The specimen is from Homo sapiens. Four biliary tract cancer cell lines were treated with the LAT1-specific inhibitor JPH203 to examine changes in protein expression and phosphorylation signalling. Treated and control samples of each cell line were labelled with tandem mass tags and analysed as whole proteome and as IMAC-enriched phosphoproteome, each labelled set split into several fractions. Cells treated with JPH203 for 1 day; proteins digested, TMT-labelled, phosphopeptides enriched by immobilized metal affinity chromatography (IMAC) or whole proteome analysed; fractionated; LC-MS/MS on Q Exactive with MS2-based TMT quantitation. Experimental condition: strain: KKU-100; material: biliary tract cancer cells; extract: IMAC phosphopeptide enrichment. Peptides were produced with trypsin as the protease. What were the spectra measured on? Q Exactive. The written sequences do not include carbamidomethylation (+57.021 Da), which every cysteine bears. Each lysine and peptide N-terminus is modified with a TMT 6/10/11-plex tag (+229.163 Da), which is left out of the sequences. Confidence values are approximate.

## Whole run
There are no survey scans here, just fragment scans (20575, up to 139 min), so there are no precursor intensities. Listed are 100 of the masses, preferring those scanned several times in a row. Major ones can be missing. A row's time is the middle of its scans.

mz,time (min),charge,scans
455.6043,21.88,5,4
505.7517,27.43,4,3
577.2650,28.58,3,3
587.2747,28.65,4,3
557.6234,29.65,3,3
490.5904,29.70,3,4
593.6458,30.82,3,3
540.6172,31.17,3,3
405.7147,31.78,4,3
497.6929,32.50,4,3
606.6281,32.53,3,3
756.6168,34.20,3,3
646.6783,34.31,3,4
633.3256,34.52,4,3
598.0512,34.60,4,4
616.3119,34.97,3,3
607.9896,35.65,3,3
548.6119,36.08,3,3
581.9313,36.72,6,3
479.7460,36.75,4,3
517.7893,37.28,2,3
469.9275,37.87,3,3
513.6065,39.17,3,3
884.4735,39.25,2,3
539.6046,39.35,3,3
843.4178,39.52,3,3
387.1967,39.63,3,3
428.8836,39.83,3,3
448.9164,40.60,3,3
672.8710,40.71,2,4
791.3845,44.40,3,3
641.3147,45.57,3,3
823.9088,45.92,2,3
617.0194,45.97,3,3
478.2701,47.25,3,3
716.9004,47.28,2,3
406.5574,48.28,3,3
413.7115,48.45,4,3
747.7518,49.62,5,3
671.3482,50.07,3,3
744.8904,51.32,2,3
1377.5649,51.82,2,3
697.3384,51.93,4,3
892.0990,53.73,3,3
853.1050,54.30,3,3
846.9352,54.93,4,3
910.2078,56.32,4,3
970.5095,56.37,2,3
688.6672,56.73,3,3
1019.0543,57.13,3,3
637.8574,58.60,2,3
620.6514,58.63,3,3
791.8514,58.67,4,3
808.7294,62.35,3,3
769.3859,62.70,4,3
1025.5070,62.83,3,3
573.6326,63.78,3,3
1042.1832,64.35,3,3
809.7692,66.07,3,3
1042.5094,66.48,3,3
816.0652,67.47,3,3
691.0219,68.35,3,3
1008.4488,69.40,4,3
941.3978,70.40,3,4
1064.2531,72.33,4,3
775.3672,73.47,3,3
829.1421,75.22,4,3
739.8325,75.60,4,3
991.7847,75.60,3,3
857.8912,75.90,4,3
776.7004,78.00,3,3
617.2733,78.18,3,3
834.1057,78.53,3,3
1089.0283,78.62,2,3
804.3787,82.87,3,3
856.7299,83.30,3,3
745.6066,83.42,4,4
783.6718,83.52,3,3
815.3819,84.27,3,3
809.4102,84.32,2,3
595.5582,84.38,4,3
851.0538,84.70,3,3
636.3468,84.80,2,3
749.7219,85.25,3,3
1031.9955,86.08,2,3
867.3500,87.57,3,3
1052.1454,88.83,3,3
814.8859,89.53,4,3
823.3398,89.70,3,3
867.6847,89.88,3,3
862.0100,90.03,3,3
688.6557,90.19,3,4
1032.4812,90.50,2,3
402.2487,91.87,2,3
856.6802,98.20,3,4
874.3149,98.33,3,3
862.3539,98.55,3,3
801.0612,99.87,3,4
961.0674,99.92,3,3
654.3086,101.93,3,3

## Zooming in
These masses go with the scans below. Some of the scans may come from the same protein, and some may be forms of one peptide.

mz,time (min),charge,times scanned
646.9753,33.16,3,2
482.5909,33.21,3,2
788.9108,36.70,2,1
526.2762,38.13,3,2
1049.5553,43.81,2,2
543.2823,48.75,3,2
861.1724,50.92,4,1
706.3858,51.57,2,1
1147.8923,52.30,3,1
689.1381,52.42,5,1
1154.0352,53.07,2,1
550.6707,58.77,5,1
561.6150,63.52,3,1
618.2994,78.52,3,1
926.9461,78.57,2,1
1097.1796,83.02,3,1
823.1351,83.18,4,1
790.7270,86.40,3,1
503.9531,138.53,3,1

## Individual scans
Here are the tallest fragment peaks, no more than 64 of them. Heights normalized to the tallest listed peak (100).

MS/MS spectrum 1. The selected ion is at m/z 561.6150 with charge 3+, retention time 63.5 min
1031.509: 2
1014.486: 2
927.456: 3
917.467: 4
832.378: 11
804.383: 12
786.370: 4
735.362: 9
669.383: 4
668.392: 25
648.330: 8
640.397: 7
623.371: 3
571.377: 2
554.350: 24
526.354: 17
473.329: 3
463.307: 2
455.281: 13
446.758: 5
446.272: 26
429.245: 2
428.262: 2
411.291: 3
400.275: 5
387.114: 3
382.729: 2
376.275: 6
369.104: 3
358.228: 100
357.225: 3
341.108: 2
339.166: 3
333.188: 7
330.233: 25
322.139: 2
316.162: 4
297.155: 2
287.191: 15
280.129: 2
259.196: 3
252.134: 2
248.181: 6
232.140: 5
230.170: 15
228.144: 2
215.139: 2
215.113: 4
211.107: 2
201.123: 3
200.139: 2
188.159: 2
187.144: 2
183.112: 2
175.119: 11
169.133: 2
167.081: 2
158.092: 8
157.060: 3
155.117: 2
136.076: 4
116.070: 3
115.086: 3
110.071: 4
Assignment: GAPVNIS(+79.97)SSDLTGR (high)
Source protein: Casein kinase I isoform delta (CSNK1D, P48730)
Ion assignments: 158.092 [y1-NH3], 175.119 [y1], 187.144 [LT-CO internal], 215.113 [y2-NH3], 215.139 [LT internal], 230.170 [cleaved tag], 232.140 [y2], 259.196 [a1], 287.191 [b1], 316.162 [y3-NH3], 330.233 [a2], 333.188 [y3], 358.228 [b2], 428.262 [y4-H2O], 429.245 [y4-NH3], 446.272 [y4], 455.281 [b3], 526.354 [a4], 554.350 [b4], 640.397 [a5], 648.330 [y6], 668.392 [b5], 735.362 [y7], 804.383 [y8-H3PO4], 917.467 [y9-H3PO4], 1031.509 [y10-H3PO4]

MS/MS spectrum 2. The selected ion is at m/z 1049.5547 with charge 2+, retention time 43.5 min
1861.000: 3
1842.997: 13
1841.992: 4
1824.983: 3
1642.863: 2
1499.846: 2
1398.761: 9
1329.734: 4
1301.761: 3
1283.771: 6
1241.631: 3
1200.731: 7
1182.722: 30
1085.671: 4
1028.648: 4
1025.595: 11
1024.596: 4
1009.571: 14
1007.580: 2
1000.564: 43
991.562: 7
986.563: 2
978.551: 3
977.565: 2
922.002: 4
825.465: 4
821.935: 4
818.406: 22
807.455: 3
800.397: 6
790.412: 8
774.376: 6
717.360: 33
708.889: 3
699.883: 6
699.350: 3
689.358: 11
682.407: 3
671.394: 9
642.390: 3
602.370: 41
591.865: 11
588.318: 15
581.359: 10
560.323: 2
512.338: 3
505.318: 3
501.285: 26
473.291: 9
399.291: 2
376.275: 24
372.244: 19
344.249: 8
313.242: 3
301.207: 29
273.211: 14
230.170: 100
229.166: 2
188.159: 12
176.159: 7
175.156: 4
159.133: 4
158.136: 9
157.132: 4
Assignment: AAESETPGKS(+79.97)PEK (very high)
Source protein: Ribosomal L1 domain-containing protein 1 (RSL1D1, O76021)
Ion assignments: 230.170 [cleaved tag], 273.211 [a1], 301.207 [b1], 344.249 [a2], 372.244 [b2], 376.275 [y1], 473.291 [a3], 501.285 [b3], 505.318 [y2], 512.338 [PGK internal], 560.323 [a4], 588.318 [b4], 591.865 [y7-H3PO4(2+)], 602.370 [y3], 642.390 [y8-H3PO4(2+)], 671.394 [y4-H3PO4], 699.350 [b5-H2O], 699.883 [b10-H3PO4(2+)], 717.360 [b5], 790.412 [y10-H2O(2+)], 800.397 [b6-H2O], 818.406 [b6], 1000.564 [parent-H3PO4(2+)], 1028.648 [y5-H3PO4], 1085.671 [y6-H3PO4], 1182.722 [y7-H3PO4], 1283.771 [y8-H3PO4], 1329.734 [b9], 1398.761 [b10-H3PO4], 1499.846 [y10-H3PO4]

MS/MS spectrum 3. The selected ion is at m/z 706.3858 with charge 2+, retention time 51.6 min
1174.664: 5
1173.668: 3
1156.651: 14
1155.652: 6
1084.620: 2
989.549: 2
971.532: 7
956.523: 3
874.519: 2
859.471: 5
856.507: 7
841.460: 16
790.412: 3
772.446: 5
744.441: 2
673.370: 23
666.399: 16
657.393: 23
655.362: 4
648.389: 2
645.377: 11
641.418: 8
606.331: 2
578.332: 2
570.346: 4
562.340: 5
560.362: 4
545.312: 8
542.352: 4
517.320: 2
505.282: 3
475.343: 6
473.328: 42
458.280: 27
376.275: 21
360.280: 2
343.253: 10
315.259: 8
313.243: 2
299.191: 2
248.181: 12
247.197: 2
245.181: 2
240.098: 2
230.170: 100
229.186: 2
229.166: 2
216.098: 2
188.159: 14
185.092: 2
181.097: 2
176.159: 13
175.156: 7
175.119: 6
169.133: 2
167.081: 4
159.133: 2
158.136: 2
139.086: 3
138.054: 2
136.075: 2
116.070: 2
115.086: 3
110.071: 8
Assignment: LDSQVS(+79.97)PK (very high)
Source protein: N-acetyltransferase ESCO1 (ESCO1, Q5FWF5)
Ion assignments: 216.098 [SQ internal], 230.170 [cleaved tag], 315.259 [a1], 343.253 [b1], 376.275 [y1], 458.280 [b2], 473.328 [y2], 517.320 [a3], 542.352 [y3-H3PO4], 545.312 [b3], 641.418 [y4-H3PO4], 645.377 [a4], 655.362 [b4-H2O], 657.393 [parent-H3PO4(2+)], 673.370 [b4], 744.441 [a5], 772.446 [b5], 841.460 [b6-H3PO4], 856.507 [y6-H3PO4], 971.532 [y7-H3PO4]

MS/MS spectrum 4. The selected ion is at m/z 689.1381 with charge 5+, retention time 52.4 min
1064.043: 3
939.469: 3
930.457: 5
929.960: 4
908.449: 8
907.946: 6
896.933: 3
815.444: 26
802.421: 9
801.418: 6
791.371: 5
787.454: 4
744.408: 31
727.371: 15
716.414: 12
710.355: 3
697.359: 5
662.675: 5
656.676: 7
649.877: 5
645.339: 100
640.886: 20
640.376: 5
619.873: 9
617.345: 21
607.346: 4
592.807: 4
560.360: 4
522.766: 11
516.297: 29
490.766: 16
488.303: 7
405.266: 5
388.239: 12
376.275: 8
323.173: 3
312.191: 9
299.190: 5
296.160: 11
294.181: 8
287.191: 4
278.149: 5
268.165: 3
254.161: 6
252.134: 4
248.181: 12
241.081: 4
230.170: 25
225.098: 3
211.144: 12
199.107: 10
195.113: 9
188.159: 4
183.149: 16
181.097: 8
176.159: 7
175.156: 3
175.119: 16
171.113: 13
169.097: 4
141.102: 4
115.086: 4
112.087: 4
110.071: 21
Assignment: GTQEVAPPTPLTPTSHTANTS(+79.97)PRPVSGM(+15.99)ER (very low) or GTQEVAPPT(+79.97)PLTPTSHTANTSPRPVSGM(+15.99)ER (very low) or GTQEVAPPTPLT(+79.97)PTSHTANTSPRPVSGM(+15.99)ER (very low) or GTQEVAPPTPLTPTS(+79.97)HTANTSPRPVSGM(+15.99)ER (very low)
Localization is not certain.
Source protein: Casein kinase I isoform delta (CSNK1D, P48730), if the peptide is right
Ion assignments, assuming the first: 110.071 [immonium H], 112.087 [immonium R-NH3], 141.102 [AP-CO internal], 169.097 [AP internal], 171.113 [VA internal], 175.119 [y1], 181.097 [PT-H2O internal], 183.149 [PL-CO internal], 195.113 [PP internal], 199.107 [PT internal], 211.144 [PL internal], 225.098 [SH internal], 230.170 [cleaved tag], 254.161 [PR internal], 268.165 [VAP internal], 278.149 [PPT-H2O internal], 287.191 [b1], 294.181 [TPL-H2O internal], 296.160 [PPT internal], 312.191 [TPL internal], 388.239 [b2], 488.303 [a3], 490.766 [y9-CH4SO(2+)], 516.297 [b3], 522.766 [y9(2+)], 607.346 [PPTPLT internal], 617.345 [a4], 645.339 [b4], 716.414 [a5], 727.371 [y7-CH4SO], 744.408 [b5], 787.454 [a6], 791.371 [y7], 815.444 [b6]

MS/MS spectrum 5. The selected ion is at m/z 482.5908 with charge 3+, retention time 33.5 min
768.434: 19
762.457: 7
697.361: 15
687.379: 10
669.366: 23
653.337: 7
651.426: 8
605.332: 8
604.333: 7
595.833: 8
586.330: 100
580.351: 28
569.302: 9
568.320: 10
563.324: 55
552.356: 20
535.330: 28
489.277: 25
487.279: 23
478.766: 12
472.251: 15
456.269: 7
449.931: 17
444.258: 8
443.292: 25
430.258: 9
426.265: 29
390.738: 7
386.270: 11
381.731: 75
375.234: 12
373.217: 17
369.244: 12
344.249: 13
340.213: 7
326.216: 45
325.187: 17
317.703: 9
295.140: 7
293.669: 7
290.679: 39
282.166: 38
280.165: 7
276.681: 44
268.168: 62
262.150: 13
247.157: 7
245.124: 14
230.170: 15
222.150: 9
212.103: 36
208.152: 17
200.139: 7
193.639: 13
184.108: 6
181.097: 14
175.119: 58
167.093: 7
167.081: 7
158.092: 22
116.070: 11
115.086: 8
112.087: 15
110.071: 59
Assignment: RGHVT(+79.97)PNLSR (very high)
Source protein: Protein Aster-A (GRAMD1A, Q96CP6)
Ion assignments: 110.071 [immonium H], 112.087 [immonium R-NH3], 158.092 [y1-NH3], 175.119 [y1], 184.108 [PN-CO internal], 193.639 [b1(2+)], 212.103 [PN internal], 222.150 [b2(2+)], 230.170 [cleaved tag], 245.124 [y2-NH3], 262.150 [y2], 282.166 [b3-NH3(2+)], 290.679 [b3(2+)], 293.669 [y5(2+)], 325.187 [PNL internal], 340.213 [b4(2+)], 375.234 [y3], 381.731 [b5-H3PO4(2+)], 386.270 [b1], 426.265 [b2-NH3], 430.258 [b6-H3PO4(2+)], 443.292 [b2], 449.931 [parent-H3PO4(3+)], 472.251 [y4-NH3], 487.279 [b7-H3PO4(2+)], 489.277 [y4], 552.356 [a3], 563.324 [b3-NH3], 568.320 [y5-H2O], 569.302 [y5-NH3], 580.351 [b3], 586.330 [y5], 669.366 [y6-H3PO4], 762.457 [b5-H3PO4], 768.434 [y7-H3PO4]

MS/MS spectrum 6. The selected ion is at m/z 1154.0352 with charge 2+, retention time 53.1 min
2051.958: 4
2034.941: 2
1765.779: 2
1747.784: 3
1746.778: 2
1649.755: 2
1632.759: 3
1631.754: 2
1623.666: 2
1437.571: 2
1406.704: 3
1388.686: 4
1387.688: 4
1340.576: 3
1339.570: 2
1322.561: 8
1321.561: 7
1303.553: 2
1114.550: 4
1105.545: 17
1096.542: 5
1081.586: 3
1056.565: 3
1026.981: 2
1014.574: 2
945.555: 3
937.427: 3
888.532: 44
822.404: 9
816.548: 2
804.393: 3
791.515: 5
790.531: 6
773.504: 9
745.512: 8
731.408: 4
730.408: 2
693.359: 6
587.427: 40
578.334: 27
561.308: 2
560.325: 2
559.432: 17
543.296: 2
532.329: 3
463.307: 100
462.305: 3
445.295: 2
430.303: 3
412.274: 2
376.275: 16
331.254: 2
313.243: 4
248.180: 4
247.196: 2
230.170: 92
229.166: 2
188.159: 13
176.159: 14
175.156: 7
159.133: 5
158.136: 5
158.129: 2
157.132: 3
Assignment: KYDY(+79.97)YYNT(+79.97)DSK (very low) or KYDYYY(+79.97)NT(+79.97)DSK (very low) or KYDYY(+79.97)YNT(+79.97)DSK (very low)
Localization is not certain.
Source protein: Ras GTPase-activating-like protein IQGAP2 (IQGAP2, Q13576)
Ion assignments, assuming the first: 230.170 [cleaved tag], 376.275 [y1], 445.295 [y2-H2O], 463.307 [y2], 559.432 [a1], 560.325 [y3-H2O], 561.308 [y3-NH3], 578.334 [y3], 587.427 [b1], 1631.754 [b8-H3PO4], 1632.759 [b8-H3PO4 13C], 1746.778 [b9-H3PO4], 1747.784 [b9-H3PO4 13C]

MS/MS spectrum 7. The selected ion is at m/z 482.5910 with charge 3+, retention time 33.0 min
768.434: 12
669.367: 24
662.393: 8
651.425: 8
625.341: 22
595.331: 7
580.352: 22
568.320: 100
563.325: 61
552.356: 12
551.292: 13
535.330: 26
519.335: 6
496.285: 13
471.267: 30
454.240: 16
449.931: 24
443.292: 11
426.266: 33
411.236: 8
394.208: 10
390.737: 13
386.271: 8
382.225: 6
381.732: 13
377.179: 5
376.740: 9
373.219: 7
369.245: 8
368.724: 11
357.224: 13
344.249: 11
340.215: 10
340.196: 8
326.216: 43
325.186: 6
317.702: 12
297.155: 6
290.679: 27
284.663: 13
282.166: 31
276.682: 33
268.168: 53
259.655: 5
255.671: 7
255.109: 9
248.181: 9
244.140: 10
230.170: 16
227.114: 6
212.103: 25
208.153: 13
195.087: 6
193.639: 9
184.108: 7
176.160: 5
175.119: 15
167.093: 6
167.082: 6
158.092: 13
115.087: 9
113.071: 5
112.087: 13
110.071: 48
The same precursor as scan 5. A modification may sit on another residue here, which would move the fragments between the two sites. Recurring here: that scan's b1, b1(2+), b2, b3, b3(2+), b4(2+) and y1.
Assignment: RGHVTPNLS(+79.97)R (very high)
Source protein: Protein Aster-A (GRAMD1A, Q96CP6)
Ion assignments: 110.071 [immonium H], 112.087 [immonium R-NH3], 158.092 [y1-NH3], 167.093 [GH-CO internal], 175.119 [y1], 184.108 [PN-CO internal], 193.639 [b1(2+)], 195.087 [GH internal], 212.103 [PN internal], 230.170 [cleaved tag], 244.140 [y2-H3PO4], 282.166 [b3-NH3(2+)], 284.663 [y5-H3PO4(2+)], 290.679 [b3(2+)], 325.186 [PNL internal], 340.215 [b4(2+)], 357.224 [y3-H3PO4], 381.732 [b5-H2O(2+)], 382.225 [b5-NH3(2+)], 386.271 [b1], 390.737 [b5(2+)], 426.266 [b2-NH3], 443.292 [b2], 449.931 [parent-H3PO4(3+)], 471.267 [y4-H3PO4], 496.285 [b7(2+)], 552.356 [a3], 563.325 [b3-NH3], 568.320 [y5-H3PO4], 580.352 [b3], 662.393 [b4-NH3], 669.367 [y6-H3PO4], 768.434 [y7-H3PO4]

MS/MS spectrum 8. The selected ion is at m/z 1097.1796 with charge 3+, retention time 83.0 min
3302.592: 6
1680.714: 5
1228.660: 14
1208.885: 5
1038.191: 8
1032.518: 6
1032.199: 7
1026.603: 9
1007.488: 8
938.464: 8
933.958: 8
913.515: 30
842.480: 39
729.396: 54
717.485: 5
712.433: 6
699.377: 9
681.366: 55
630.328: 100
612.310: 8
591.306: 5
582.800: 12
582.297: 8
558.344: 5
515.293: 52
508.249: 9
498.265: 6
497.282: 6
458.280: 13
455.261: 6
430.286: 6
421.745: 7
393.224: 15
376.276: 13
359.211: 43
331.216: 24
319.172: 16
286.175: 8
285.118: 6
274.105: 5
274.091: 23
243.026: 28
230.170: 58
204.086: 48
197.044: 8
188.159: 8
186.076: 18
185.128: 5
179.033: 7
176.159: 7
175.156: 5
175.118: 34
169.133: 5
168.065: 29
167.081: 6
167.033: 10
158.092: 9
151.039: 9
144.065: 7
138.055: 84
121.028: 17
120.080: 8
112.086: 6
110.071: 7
Assignment: EVGDVIALSDITS(+79.97)SGAADRSQEPS(+79.97)PVGSR (very low) or EVGDVIALSDITSS(+79.97)GAADRSQEPS(+79.97)PVGSR (very low) or EVGDVIALSDIT(+79.97)SSGAADRSQEPS(+79.97)PVGSR (very low) or EVGDVIALSDITSSGAADRS(+79.97)QEPS(+79.97)PVGSR (very low)
Localization is not certain.
Source protein: Protein Aster-A (GRAMD1A, Q96CP6)
Ion assignments, assuming the first: 112.086 [immonium R-NH3], 158.092 [y1-NH3], 175.118 [y1], 185.128 [IA internal], 230.170 [cleaved tag], 319.172 [y3], 331.216 [a1], 359.211 [b1], 430.286 [a2], 458.280 [b2], 497.282 [y5-H2O], 498.265 [y5-NH3], 591.306 [y11-H3PO4(2+)], 630.328 [b4], 681.366 [y7-H3PO4], 729.396 [b5], 842.480 [b6], 913.515 [b7], 938.464 [y9-H3PO4], 1026.603 [b8], 1228.660 [b10], 1680.714 [y16]

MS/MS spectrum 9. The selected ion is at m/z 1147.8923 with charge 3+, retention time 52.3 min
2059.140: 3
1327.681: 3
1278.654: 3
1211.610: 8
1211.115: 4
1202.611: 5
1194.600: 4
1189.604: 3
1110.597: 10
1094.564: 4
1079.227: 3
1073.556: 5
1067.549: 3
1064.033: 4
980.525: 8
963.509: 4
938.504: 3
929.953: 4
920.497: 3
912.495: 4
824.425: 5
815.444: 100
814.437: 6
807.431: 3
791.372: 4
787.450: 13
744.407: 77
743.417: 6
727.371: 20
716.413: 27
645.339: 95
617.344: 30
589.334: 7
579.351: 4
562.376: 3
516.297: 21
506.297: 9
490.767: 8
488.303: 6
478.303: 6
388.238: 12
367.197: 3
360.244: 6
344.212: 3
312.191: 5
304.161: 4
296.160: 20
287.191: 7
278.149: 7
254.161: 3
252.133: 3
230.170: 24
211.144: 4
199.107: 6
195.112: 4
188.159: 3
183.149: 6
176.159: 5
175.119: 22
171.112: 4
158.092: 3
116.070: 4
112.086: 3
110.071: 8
Assignment: GTQEVAPPTPLTPTSHTANTS(+79.97)PRPVSGM(+15.99)ER (low) or GTQEVAPPTPLT(+79.97)PTSHTANTSPRPVSGM(+15.99)ER (very low) or GTQEVAPPTPLTPTSHTANT(+79.97)SPRPVSGM(+15.99)ER (very low) or GTQEVAPPTPLTPTS(+79.97)HTANTSPRPVSGM(+15.99)ER (very low)
Localization is not certain.
Source protein: Casein kinase I isoform delta (CSNK1D, P48730), if the peptide is right
Ion assignments, assuming the first: 110.071 [immonium H], 112.086 [immonium R-NH3], 158.092 [y1-NH3], 171.112 [VA internal], 175.119 [y1], 183.149 [PL-CO internal], 195.112 [PP internal], 199.107 [PT internal], 211.144 [PL internal], 230.170 [cleaved tag], 254.161 [PR internal], 278.149 [PPT-H2O internal], 287.191 [b1], 296.160 [PPT internal], 304.161 [y2], 312.191 [TPL internal], 360.244 [a2], 367.197 [APPT internal], 388.238 [b2], 488.303 [a3], 506.297 [PPTPL internal], 516.297 [b3], 617.344 [a4], 645.339 [b4], 716.413 [a5], 727.371 [y7-CH4SO], 744.407 [b5], 787.450 [a6], 791.372 [y7], 815.444 [b6], 912.495 [b7], 980.525 [y9-CH4SO], 1110.597 [b9]

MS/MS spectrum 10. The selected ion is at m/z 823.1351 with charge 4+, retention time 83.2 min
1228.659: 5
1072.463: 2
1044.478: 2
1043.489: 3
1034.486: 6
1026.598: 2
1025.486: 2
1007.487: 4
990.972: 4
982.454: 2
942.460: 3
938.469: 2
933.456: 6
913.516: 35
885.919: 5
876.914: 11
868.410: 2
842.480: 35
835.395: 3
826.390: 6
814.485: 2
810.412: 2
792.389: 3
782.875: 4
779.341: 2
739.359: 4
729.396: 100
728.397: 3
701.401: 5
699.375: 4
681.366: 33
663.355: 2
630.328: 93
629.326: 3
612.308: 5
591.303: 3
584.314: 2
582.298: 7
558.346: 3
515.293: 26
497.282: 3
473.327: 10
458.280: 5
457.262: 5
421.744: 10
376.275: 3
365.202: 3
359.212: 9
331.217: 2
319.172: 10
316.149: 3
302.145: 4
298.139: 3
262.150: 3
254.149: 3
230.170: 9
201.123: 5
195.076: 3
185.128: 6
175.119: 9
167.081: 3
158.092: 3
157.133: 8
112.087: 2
Assignment: EVGDVIALS(+79.97)DITSSGAADRSQEPS(+79.97)PVGSR (moderate) or EVGDVIALSDIT(+79.97)SSGAADRSQEPS(+79.97)PVGSR (very low)
Localization is not certain.
Source protein: Protein Aster-A (GRAMD1A, Q96CP6)
Ion assignments, assuming the first: 112.087 [immonium R-NH3], 157.133 [IA-CO internal], 158.092 [y1-NH3], 175.119 [y1], 185.128 [IA internal], 230.170 [cleaved tag], 254.149 [PVG internal], 262.150 [y2], 302.145 [y3-NH3], 319.172 [y3], 331.217 [a1], 359.212 [b1], 458.280 [b2], 497.282 [y5-H2O], 584.314 [y6-H3PO4], 591.303 [y11-H3PO4(2+)], 630.328 [b4], 681.366 [y7-H3PO4], 701.401 [a5], 729.396 [b5], 779.341 [y7], 810.412 [y8-H3PO4], 814.485 [a6], 835.395 [y17-H3PO4(2+)], 842.480 [b6], 885.919 [y18-H3PO4(2+)], 913.516 [b7], 938.469 [y9-H3PO4], 942.460 [y19-H3PO4(2+)], 1026.598 [b8]

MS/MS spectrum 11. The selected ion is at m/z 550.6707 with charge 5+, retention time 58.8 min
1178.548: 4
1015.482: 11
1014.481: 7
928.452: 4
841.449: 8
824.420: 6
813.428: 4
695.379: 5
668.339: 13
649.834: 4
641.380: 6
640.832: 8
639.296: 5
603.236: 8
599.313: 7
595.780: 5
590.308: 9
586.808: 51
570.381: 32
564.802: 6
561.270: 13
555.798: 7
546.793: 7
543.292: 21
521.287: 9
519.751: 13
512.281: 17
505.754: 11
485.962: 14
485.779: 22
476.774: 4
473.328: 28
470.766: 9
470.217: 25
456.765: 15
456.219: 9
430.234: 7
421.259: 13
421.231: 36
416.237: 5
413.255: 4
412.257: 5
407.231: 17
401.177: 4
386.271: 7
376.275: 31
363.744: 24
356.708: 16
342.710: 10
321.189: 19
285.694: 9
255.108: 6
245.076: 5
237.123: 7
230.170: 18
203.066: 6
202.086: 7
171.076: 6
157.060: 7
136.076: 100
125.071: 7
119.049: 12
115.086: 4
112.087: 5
Assignment: RWS(+79.97)AEVTSSTYSDEDRPPK (very high)
Source protein: ERBB receptor feedback inhibitor 1 (ERRFI1, Q9UJM3)
Ion assignments: 112.087 [immonium R-NH3], 136.076 [immonium Y], 203.066 [SD internal], 230.170 [cleaved tag], 245.076 [DE internal], 285.694 [y3(2+)], 321.189 [b3-H3PO4(2+)], 356.708 [b4-H3PO4(2+)], 363.744 [y4(2+)], 376.275 [y1], 386.271 [b1], 401.177 [EDR internal], 412.257 [y5-H2O(2+)], 421.231 [b5-H3PO4(2+)], 421.259 [y5(2+)], 470.217 [b5(2+)], 470.766 [b6-H3PO4(2+)], 473.328 [y2], 476.774 [y6-H2O(2+)], 485.779 [y6(2+)], 519.751 [b6(2+)], 521.287 [b7-H3PO4(2+)], 543.292 [y7(2+)], 561.270 [b7-H2O(2+)], 564.802 [b8-H3PO4(2+)], 570.381 [y3], 586.808 [y8(2+)], 668.339 [y9(2+)], 841.449 [b5-H3PO4]

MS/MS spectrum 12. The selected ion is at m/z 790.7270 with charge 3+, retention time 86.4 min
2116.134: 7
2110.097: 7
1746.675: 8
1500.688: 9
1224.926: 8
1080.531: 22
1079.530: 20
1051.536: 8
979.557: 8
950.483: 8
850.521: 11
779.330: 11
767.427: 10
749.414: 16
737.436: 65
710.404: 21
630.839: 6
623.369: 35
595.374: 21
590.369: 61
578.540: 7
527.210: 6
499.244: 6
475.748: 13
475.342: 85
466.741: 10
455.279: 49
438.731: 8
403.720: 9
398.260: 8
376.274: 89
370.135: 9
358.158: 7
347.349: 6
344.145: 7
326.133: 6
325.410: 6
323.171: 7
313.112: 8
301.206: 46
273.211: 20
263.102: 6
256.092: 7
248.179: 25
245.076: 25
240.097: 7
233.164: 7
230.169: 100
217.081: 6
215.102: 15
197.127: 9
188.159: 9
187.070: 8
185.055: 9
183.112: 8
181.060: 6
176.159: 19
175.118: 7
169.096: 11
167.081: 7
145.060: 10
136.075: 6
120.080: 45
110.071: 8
Assignment: APGPASGGS(+79.97)GEVDELFDVK (high)
Source protein: Coatomer subunit epsilon (COPE, O14579)
Ion assignments: 120.080 [immonium F], 145.060 [SG internal], 169.096 [PA internal], 187.070 [GE internal], 215.102 [VD internal], 217.081 [DE-CO internal], 230.169 [cleaved tag], 245.076 [DE internal], 263.102 [FD internal], 273.211 [a1], 301.206 [b1], 323.171 [PGPA internal], 326.133 [EVD-H2O internal], 344.145 [EVD internal], 358.158 [DEL internal], 376.274 [y1], 398.260 [b2], 455.279 [b3], 475.342 [y2], 590.369 [y3], 595.374 [a5], 623.369 [b5], 710.404 [b6], 737.436 [y4], 749.414 [b7-H2O], 767.427 [b7], 850.521 [y5], 950.483 [b10-H3PO4], 979.557 [y6], 1079.530 [b11-H3PO4], 1080.531 [b11-H3PO4 13C]

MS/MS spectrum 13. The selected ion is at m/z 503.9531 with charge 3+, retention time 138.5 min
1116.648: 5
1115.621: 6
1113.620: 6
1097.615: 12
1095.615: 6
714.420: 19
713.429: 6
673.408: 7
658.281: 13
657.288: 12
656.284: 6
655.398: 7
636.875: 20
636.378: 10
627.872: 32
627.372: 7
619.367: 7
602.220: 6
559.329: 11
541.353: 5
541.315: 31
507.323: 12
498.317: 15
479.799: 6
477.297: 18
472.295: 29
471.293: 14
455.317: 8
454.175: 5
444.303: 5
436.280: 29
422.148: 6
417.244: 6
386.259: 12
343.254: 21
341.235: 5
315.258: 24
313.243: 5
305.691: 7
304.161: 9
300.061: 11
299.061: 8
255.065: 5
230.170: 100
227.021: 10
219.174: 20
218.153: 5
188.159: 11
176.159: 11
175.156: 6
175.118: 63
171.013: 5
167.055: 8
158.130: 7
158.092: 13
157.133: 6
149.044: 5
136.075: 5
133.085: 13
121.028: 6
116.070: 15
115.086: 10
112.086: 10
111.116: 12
Assignment: IES(+79.97)PKLER (very high)
Source protein: Heat shock protein 105 kDa (HSPH1, Q92598)
Ion assignments: 112.086 [immonium R-NH3], 158.092 [y1-NH3], 175.118 [y1], 230.170 [cleaved tag], 304.161 [y2], 315.258 [a1], 343.254 [b1], 417.244 [y3], 436.280 [y5(2+)], 444.303 [a2], 471.293 [parent-H3PO4(3+)], 472.295 [b2], 498.317 [b5-H3PO4(2+)], 541.315 [b3-H3PO4]

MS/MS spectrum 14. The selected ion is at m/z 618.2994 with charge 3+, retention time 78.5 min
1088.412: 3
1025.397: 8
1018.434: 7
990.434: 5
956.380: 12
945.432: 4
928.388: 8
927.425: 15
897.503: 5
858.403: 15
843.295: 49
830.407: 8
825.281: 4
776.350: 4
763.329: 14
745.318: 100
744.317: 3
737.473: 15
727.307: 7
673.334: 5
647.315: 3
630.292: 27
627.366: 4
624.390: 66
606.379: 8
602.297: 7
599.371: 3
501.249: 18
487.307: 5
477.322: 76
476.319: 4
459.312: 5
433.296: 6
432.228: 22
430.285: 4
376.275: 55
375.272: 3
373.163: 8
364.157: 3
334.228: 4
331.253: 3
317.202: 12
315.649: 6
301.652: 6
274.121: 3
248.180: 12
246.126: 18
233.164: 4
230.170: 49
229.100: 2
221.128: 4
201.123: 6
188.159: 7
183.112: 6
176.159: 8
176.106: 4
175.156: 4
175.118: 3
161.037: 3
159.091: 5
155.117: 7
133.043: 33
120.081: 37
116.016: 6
Assignment: SDS(+79.97)EDICLFTK (very high)
Source protein: Ribosomal L1 domain-containing protein 1 (RSL1D1, O76021)
Ion assignments: 120.081 [immonium F], 133.043 [immonium C(cam)], 230.170 [cleaved tag], 246.126 [IC-CO internal], 274.121 [IC internal], 317.202 [b1], 376.275 [y1], 432.228 [b2], 459.312 [y2-H2O], 477.322 [y2], 501.249 [b3-H3PO4], 606.379 [y3-H2O], 624.390 [y3], 630.292 [b4-H3PO4], 737.473 [y4], 745.318 [b5-H3PO4], 825.281 [b5-H2O], 843.295 [b5], 858.403 [b6-H3PO4], 897.503 [y5], 928.388 [a6], 956.380 [b6], 1018.434 [b7-H3PO4]

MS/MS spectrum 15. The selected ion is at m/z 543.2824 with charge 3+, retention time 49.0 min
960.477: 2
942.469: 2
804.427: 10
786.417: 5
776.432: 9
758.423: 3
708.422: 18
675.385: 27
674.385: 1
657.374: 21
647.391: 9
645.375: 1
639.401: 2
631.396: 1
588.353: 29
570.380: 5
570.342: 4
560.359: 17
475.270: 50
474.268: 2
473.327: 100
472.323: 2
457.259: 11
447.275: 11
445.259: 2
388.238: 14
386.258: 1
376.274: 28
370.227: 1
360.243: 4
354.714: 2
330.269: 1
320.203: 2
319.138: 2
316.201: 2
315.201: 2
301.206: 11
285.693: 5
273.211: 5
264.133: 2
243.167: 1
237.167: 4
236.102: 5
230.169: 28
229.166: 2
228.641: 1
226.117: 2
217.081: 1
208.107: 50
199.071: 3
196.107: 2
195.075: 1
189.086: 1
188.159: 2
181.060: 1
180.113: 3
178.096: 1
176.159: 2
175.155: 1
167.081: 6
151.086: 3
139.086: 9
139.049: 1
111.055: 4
Assignment: ASSLSESS(+79.97)PPK (high)
Source protein: LIM domain and actin-binding protein 1 (LIMA1, Q9UHB6)
Ion assignments: 189.086 [SE-CO internal], 199.071 [SE-H2O internal], 217.081 [SE internal], 230.169 [cleaved tag], 237.167 [y2(2+)], 273.211 [a1], 285.693 [y3(2+)], 301.206 [b1], 320.203 [y4-H3PO4(2+)], 360.243 [a2], 370.227 [b2-H2O], 376.274 [y1], 388.238 [b2], 447.275 [a3], 457.259 [b3-H2O], 473.327 [y2], 475.270 [b3], 560.359 [a4], 570.342 [b4-H2O], 570.380 [y3], 588.353 [b4], 639.401 [y4-H3PO4], 647.391 [a5], 657.374 [b5-H2O], 675.385 [b5], 776.432 [a6], 786.417 [b6-H2O], 804.427 [b6], 960.477 [b8-H3PO4]

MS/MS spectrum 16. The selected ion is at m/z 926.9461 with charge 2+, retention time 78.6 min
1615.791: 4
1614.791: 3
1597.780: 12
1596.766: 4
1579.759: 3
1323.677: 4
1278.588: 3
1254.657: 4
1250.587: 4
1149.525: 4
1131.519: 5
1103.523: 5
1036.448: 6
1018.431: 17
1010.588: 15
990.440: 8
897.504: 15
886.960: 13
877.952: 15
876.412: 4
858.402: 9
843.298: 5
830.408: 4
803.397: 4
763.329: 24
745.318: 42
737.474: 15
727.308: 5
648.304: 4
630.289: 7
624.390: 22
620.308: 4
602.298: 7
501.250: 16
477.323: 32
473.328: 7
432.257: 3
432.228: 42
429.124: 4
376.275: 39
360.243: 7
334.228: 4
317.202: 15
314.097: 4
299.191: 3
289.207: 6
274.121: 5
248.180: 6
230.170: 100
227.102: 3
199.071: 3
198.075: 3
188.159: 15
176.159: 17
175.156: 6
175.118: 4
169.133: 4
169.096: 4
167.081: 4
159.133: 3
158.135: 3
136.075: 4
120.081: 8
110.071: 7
Same neutral mass as scan 14, at another charge and at about the same time. Recurring here: scan 14's b1, b2, b5, y1, y2, y3, y4 and y5.
Assignment: SDS(+79.97)EDICLFTK (very high)
Source protein: Ribosomal L1 domain-containing protein 1 (RSL1D1, O76021)
Ion assignments: 120.081 [immonium F], 230.170 [cleaved tag], 274.121 [IC internal], 289.207 [a1], 317.202 [b1], 376.275 [y1], 432.228 [b2], 477.323 [y2], 501.250 [b3-H3PO4], 624.390 [y3], 630.289 [b4-H3PO4], 737.474 [y4], 745.318 [b5-H3PO4], 843.298 [b5], 858.402 [b6-H3PO4], 877.952 [parent-H3PO4(2+)], 897.504 [y5], 1010.588 [y6], 1018.431 [b7-H3PO4], 1131.519 [b8-H3PO4], 1254.657 [y8], 1278.588 [b9-H3PO4], 1323.677 [y9-H3PO4]

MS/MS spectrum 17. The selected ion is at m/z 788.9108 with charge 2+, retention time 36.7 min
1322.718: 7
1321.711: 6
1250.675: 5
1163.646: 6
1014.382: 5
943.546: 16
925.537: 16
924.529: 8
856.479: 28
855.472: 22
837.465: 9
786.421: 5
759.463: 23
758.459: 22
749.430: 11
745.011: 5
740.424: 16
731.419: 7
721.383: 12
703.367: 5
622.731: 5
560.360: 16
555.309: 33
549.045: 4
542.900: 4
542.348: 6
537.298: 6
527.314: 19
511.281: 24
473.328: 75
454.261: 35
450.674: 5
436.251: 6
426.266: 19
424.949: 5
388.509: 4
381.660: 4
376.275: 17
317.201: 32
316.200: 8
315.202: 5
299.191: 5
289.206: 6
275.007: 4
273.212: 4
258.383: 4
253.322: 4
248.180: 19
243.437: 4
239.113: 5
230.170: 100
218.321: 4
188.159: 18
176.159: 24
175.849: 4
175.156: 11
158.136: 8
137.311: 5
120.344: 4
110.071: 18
Assignment: SHTPS(+79.97)PTSPK (very high)
Source protein: Adenylyl cyclase-associated protein 2 (CAP2, P40123)
Ion assignments: 110.071 [immonium H], 230.170 [cleaved tag], 239.113 [HT internal], 289.206 [a1], 317.201 [b1], 376.275 [y1], 426.266 [a2], 436.251 [b2-H2O], 454.261 [b2], 473.328 [y2], 527.314 [a3], 537.298 [b3-H2O], 542.348 [y3-H2O], 555.309 [b3], 560.360 [y3], 721.383 [b5-H3PO4], 758.459 [y5], 924.529 [y7-H3PO4]

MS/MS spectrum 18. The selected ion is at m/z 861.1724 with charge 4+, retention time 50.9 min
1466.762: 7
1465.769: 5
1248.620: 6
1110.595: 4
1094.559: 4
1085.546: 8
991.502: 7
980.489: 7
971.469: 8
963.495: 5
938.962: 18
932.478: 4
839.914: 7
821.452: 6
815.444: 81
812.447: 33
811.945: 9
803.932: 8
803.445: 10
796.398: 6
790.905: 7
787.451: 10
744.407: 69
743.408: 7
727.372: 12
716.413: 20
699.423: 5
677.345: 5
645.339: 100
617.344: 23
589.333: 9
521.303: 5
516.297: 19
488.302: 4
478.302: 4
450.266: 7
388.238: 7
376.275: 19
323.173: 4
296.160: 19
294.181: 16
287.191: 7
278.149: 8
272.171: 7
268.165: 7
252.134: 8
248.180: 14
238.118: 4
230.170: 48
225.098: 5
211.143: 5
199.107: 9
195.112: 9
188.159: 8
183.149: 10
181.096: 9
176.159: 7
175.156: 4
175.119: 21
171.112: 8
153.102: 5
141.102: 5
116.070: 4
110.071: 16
Assignment: GTQEVAPPTPLT(+79.97)PTSHTANTSPRPVSGM(+15.99)ER (very low) or GTQEVAPPTPLTPTSHTANTS(+79.97)PRPVSGM(+15.99)ER (very low) or GTQEVAPPT(+79.97)PLTPTSHTANTSPRPVSGM(+15.99)ER (very low) or GTQEVAPPTPLTPTS(+79.97)HTANTSPRPVSGM(+15.99)ER (very low)
Localization is not certain.
Source protein: Casein kinase I isoform delta (CSNK1D, P48730), if the peptide is right
Ion assignments, assuming the first: 110.071 [immonium H], 171.112 [VA internal], 175.119 [y1], 181.096 [PT-H2O internal], 183.149 [PL-CO internal], 195.112 [PP internal], 199.107 [PT internal], 211.143 [PL internal], 225.098 [SH internal], 230.170 [cleaved tag], 268.165 [VAP internal], 278.149 [PPT-H2O internal], 287.191 [b1], 296.160 [PPT internal], 388.238 [b2], 488.302 [a3], 516.297 [b3], 617.344 [a4], 645.339 [b4], 716.413 [a5], 727.372 [y7-CH4SO], 744.407 [b5], 787.451 [a6], 815.444 [b6], 1110.595 [b9]

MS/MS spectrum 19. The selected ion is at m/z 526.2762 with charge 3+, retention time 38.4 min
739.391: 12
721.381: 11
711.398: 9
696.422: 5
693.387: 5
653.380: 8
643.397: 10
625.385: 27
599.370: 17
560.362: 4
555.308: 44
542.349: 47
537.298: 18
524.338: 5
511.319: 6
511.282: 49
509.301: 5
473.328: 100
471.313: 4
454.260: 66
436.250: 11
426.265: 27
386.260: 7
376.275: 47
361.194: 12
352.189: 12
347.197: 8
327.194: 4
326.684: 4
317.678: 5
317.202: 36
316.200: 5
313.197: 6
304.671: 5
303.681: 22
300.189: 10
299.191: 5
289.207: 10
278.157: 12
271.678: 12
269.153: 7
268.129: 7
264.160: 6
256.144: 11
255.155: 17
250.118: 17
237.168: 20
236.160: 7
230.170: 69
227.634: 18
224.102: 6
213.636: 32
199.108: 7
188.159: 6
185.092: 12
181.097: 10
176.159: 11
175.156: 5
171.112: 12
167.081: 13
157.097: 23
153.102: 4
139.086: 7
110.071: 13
Same neutral mass as scan 17, in a different charge state, but 2 min later. A modification may sit on another residue here, which would move the fragments between the two sites. Shared peaks include that scan's b1, b2, b3, y1 and y2.
Assignment: SHTPSPTS(+79.97)PK (high) or SHTPSPT(+79.97)SPK (very low)
Localization is not certain.
Source protein: Adenylyl cyclase-associated protein 2 (CAP2, P40123)
Ion assignments, assuming the first: 110.071 [immonium H], 157.097 [PS-CO internal], 167.081 [PS-H2O internal], 171.112 [TP-CO internal], 181.097 [TP-H2O internal], 185.092 [PS internal], 199.108 [TP internal], 227.634 [b2(2+)], 230.170 [cleaved tag], 237.168 [y2(2+)], 269.153 [b3-H2O(2+)], 271.678 [y3-H3PO4(2+)], 278.157 [b3(2+)], 289.207 [a1], 317.202 [b1], 317.678 [b4-H2O(2+)], 326.684 [b4(2+)], 361.194 [b5-H2O(2+)], 376.275 [y1], 426.265 [a2], 436.250 [b2-H2O], 454.260 [b2], 473.328 [y2], 537.298 [b3-H2O], 542.349 [y3-H3PO4], 555.308 [b3], 643.397 [y4-H3PO4], 711.398 [a5], 721.381 [b5-H2O], 739.391 [b5]

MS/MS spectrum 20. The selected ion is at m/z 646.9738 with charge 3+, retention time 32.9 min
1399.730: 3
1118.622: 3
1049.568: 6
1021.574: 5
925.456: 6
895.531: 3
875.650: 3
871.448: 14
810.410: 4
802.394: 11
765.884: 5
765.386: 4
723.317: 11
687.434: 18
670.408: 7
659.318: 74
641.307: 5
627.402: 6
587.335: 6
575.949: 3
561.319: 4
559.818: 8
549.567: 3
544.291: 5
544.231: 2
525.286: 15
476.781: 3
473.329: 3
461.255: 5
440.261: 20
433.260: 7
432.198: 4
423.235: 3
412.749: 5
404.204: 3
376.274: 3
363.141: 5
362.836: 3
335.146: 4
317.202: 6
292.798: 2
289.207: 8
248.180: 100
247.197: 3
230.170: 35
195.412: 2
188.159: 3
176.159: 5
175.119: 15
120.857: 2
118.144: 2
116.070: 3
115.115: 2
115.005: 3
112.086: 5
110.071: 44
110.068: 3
Assignment: no peptide assigned

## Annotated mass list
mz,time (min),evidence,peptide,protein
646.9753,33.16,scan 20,no label,-
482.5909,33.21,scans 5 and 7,RGHVT(+79.97)PNLSR,GRAMD1A
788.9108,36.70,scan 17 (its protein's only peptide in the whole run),SHTPS(+79.97)PTSPK,CAP2 (rests on one peptide)
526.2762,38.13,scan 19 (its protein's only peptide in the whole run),SHTPSPTS(+79.97)PK (site uncertain),CAP2 (rests on one peptide)
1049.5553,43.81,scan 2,AAESETPGKS(+79.97)PEK,RSL1D1
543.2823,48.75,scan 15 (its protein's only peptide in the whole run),ASSLSESS(+79.97)PPK,LIMA1 (rests on one peptide)
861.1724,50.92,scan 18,GTQEVAPPTPLT(+79.97)PTSHTANTSPRPVSGM(+15.99)ER (only a guess),"CSNK1D, if the peptide is right"
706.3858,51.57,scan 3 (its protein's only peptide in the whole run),LDSQVS(+79.97)PK,ESCO1 (rests on one peptide)
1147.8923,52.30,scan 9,GTQEVAPPTPLTPTSHTANTS(+79.97)PRPVSGM(+15.99)ER (only a guess),"CSNK1D, if the peptide is right"
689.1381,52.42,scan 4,GTQEVAPPTPLTPTSHTANTS(+79.97)PRPVSGM(+15.99)ER (only a guess),"CSNK1D, if the peptide is right"
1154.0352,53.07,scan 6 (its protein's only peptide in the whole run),KYDY(+79.97)YYNT(+79.97)DSK (site uncertain),IQGAP2 (rests on one peptide)
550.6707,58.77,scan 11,RWS(+79.97)AEVTSSTYSDEDRPPK,ERRFI1
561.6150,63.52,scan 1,GAPVNIS(+79.97)SSDLTGR,CSNK1D
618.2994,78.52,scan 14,SDS(+79.97)EDICLFTK,RSL1D1
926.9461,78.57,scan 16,SDS(+79.97)EDICLFTK,RSL1D1
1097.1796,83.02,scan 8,EVGDVIALSDITS(+79.97)SGAADRSQEPS(+79.97)PVGSR (site uncertain),GRAMD1A
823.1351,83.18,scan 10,EVGDVIALS(+79.97)DITSSGAADRSQEPS(+79.97)PVGSR (site uncertain),GRAMD1A
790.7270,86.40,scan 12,APGPASGGS(+79.97)GEVDELFDVK,COPE
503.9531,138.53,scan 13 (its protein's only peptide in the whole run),IES(+79.97)PKLER,HSPH1 (rests on one peptide)

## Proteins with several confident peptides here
- Scans 2, 14 and 16: 2 peptides of Ribosomal L1 domain-containing protein 1 (RSL1D1, O76021). These scans cover residues 90-100 and 418-430 of its 490 residues.
- Scans 5, 7, 8 and 10: 2 peptides of Protein Aster-A (GRAMD1A, Q96CP6). These scans cover residues 244-282 of its 724 residues.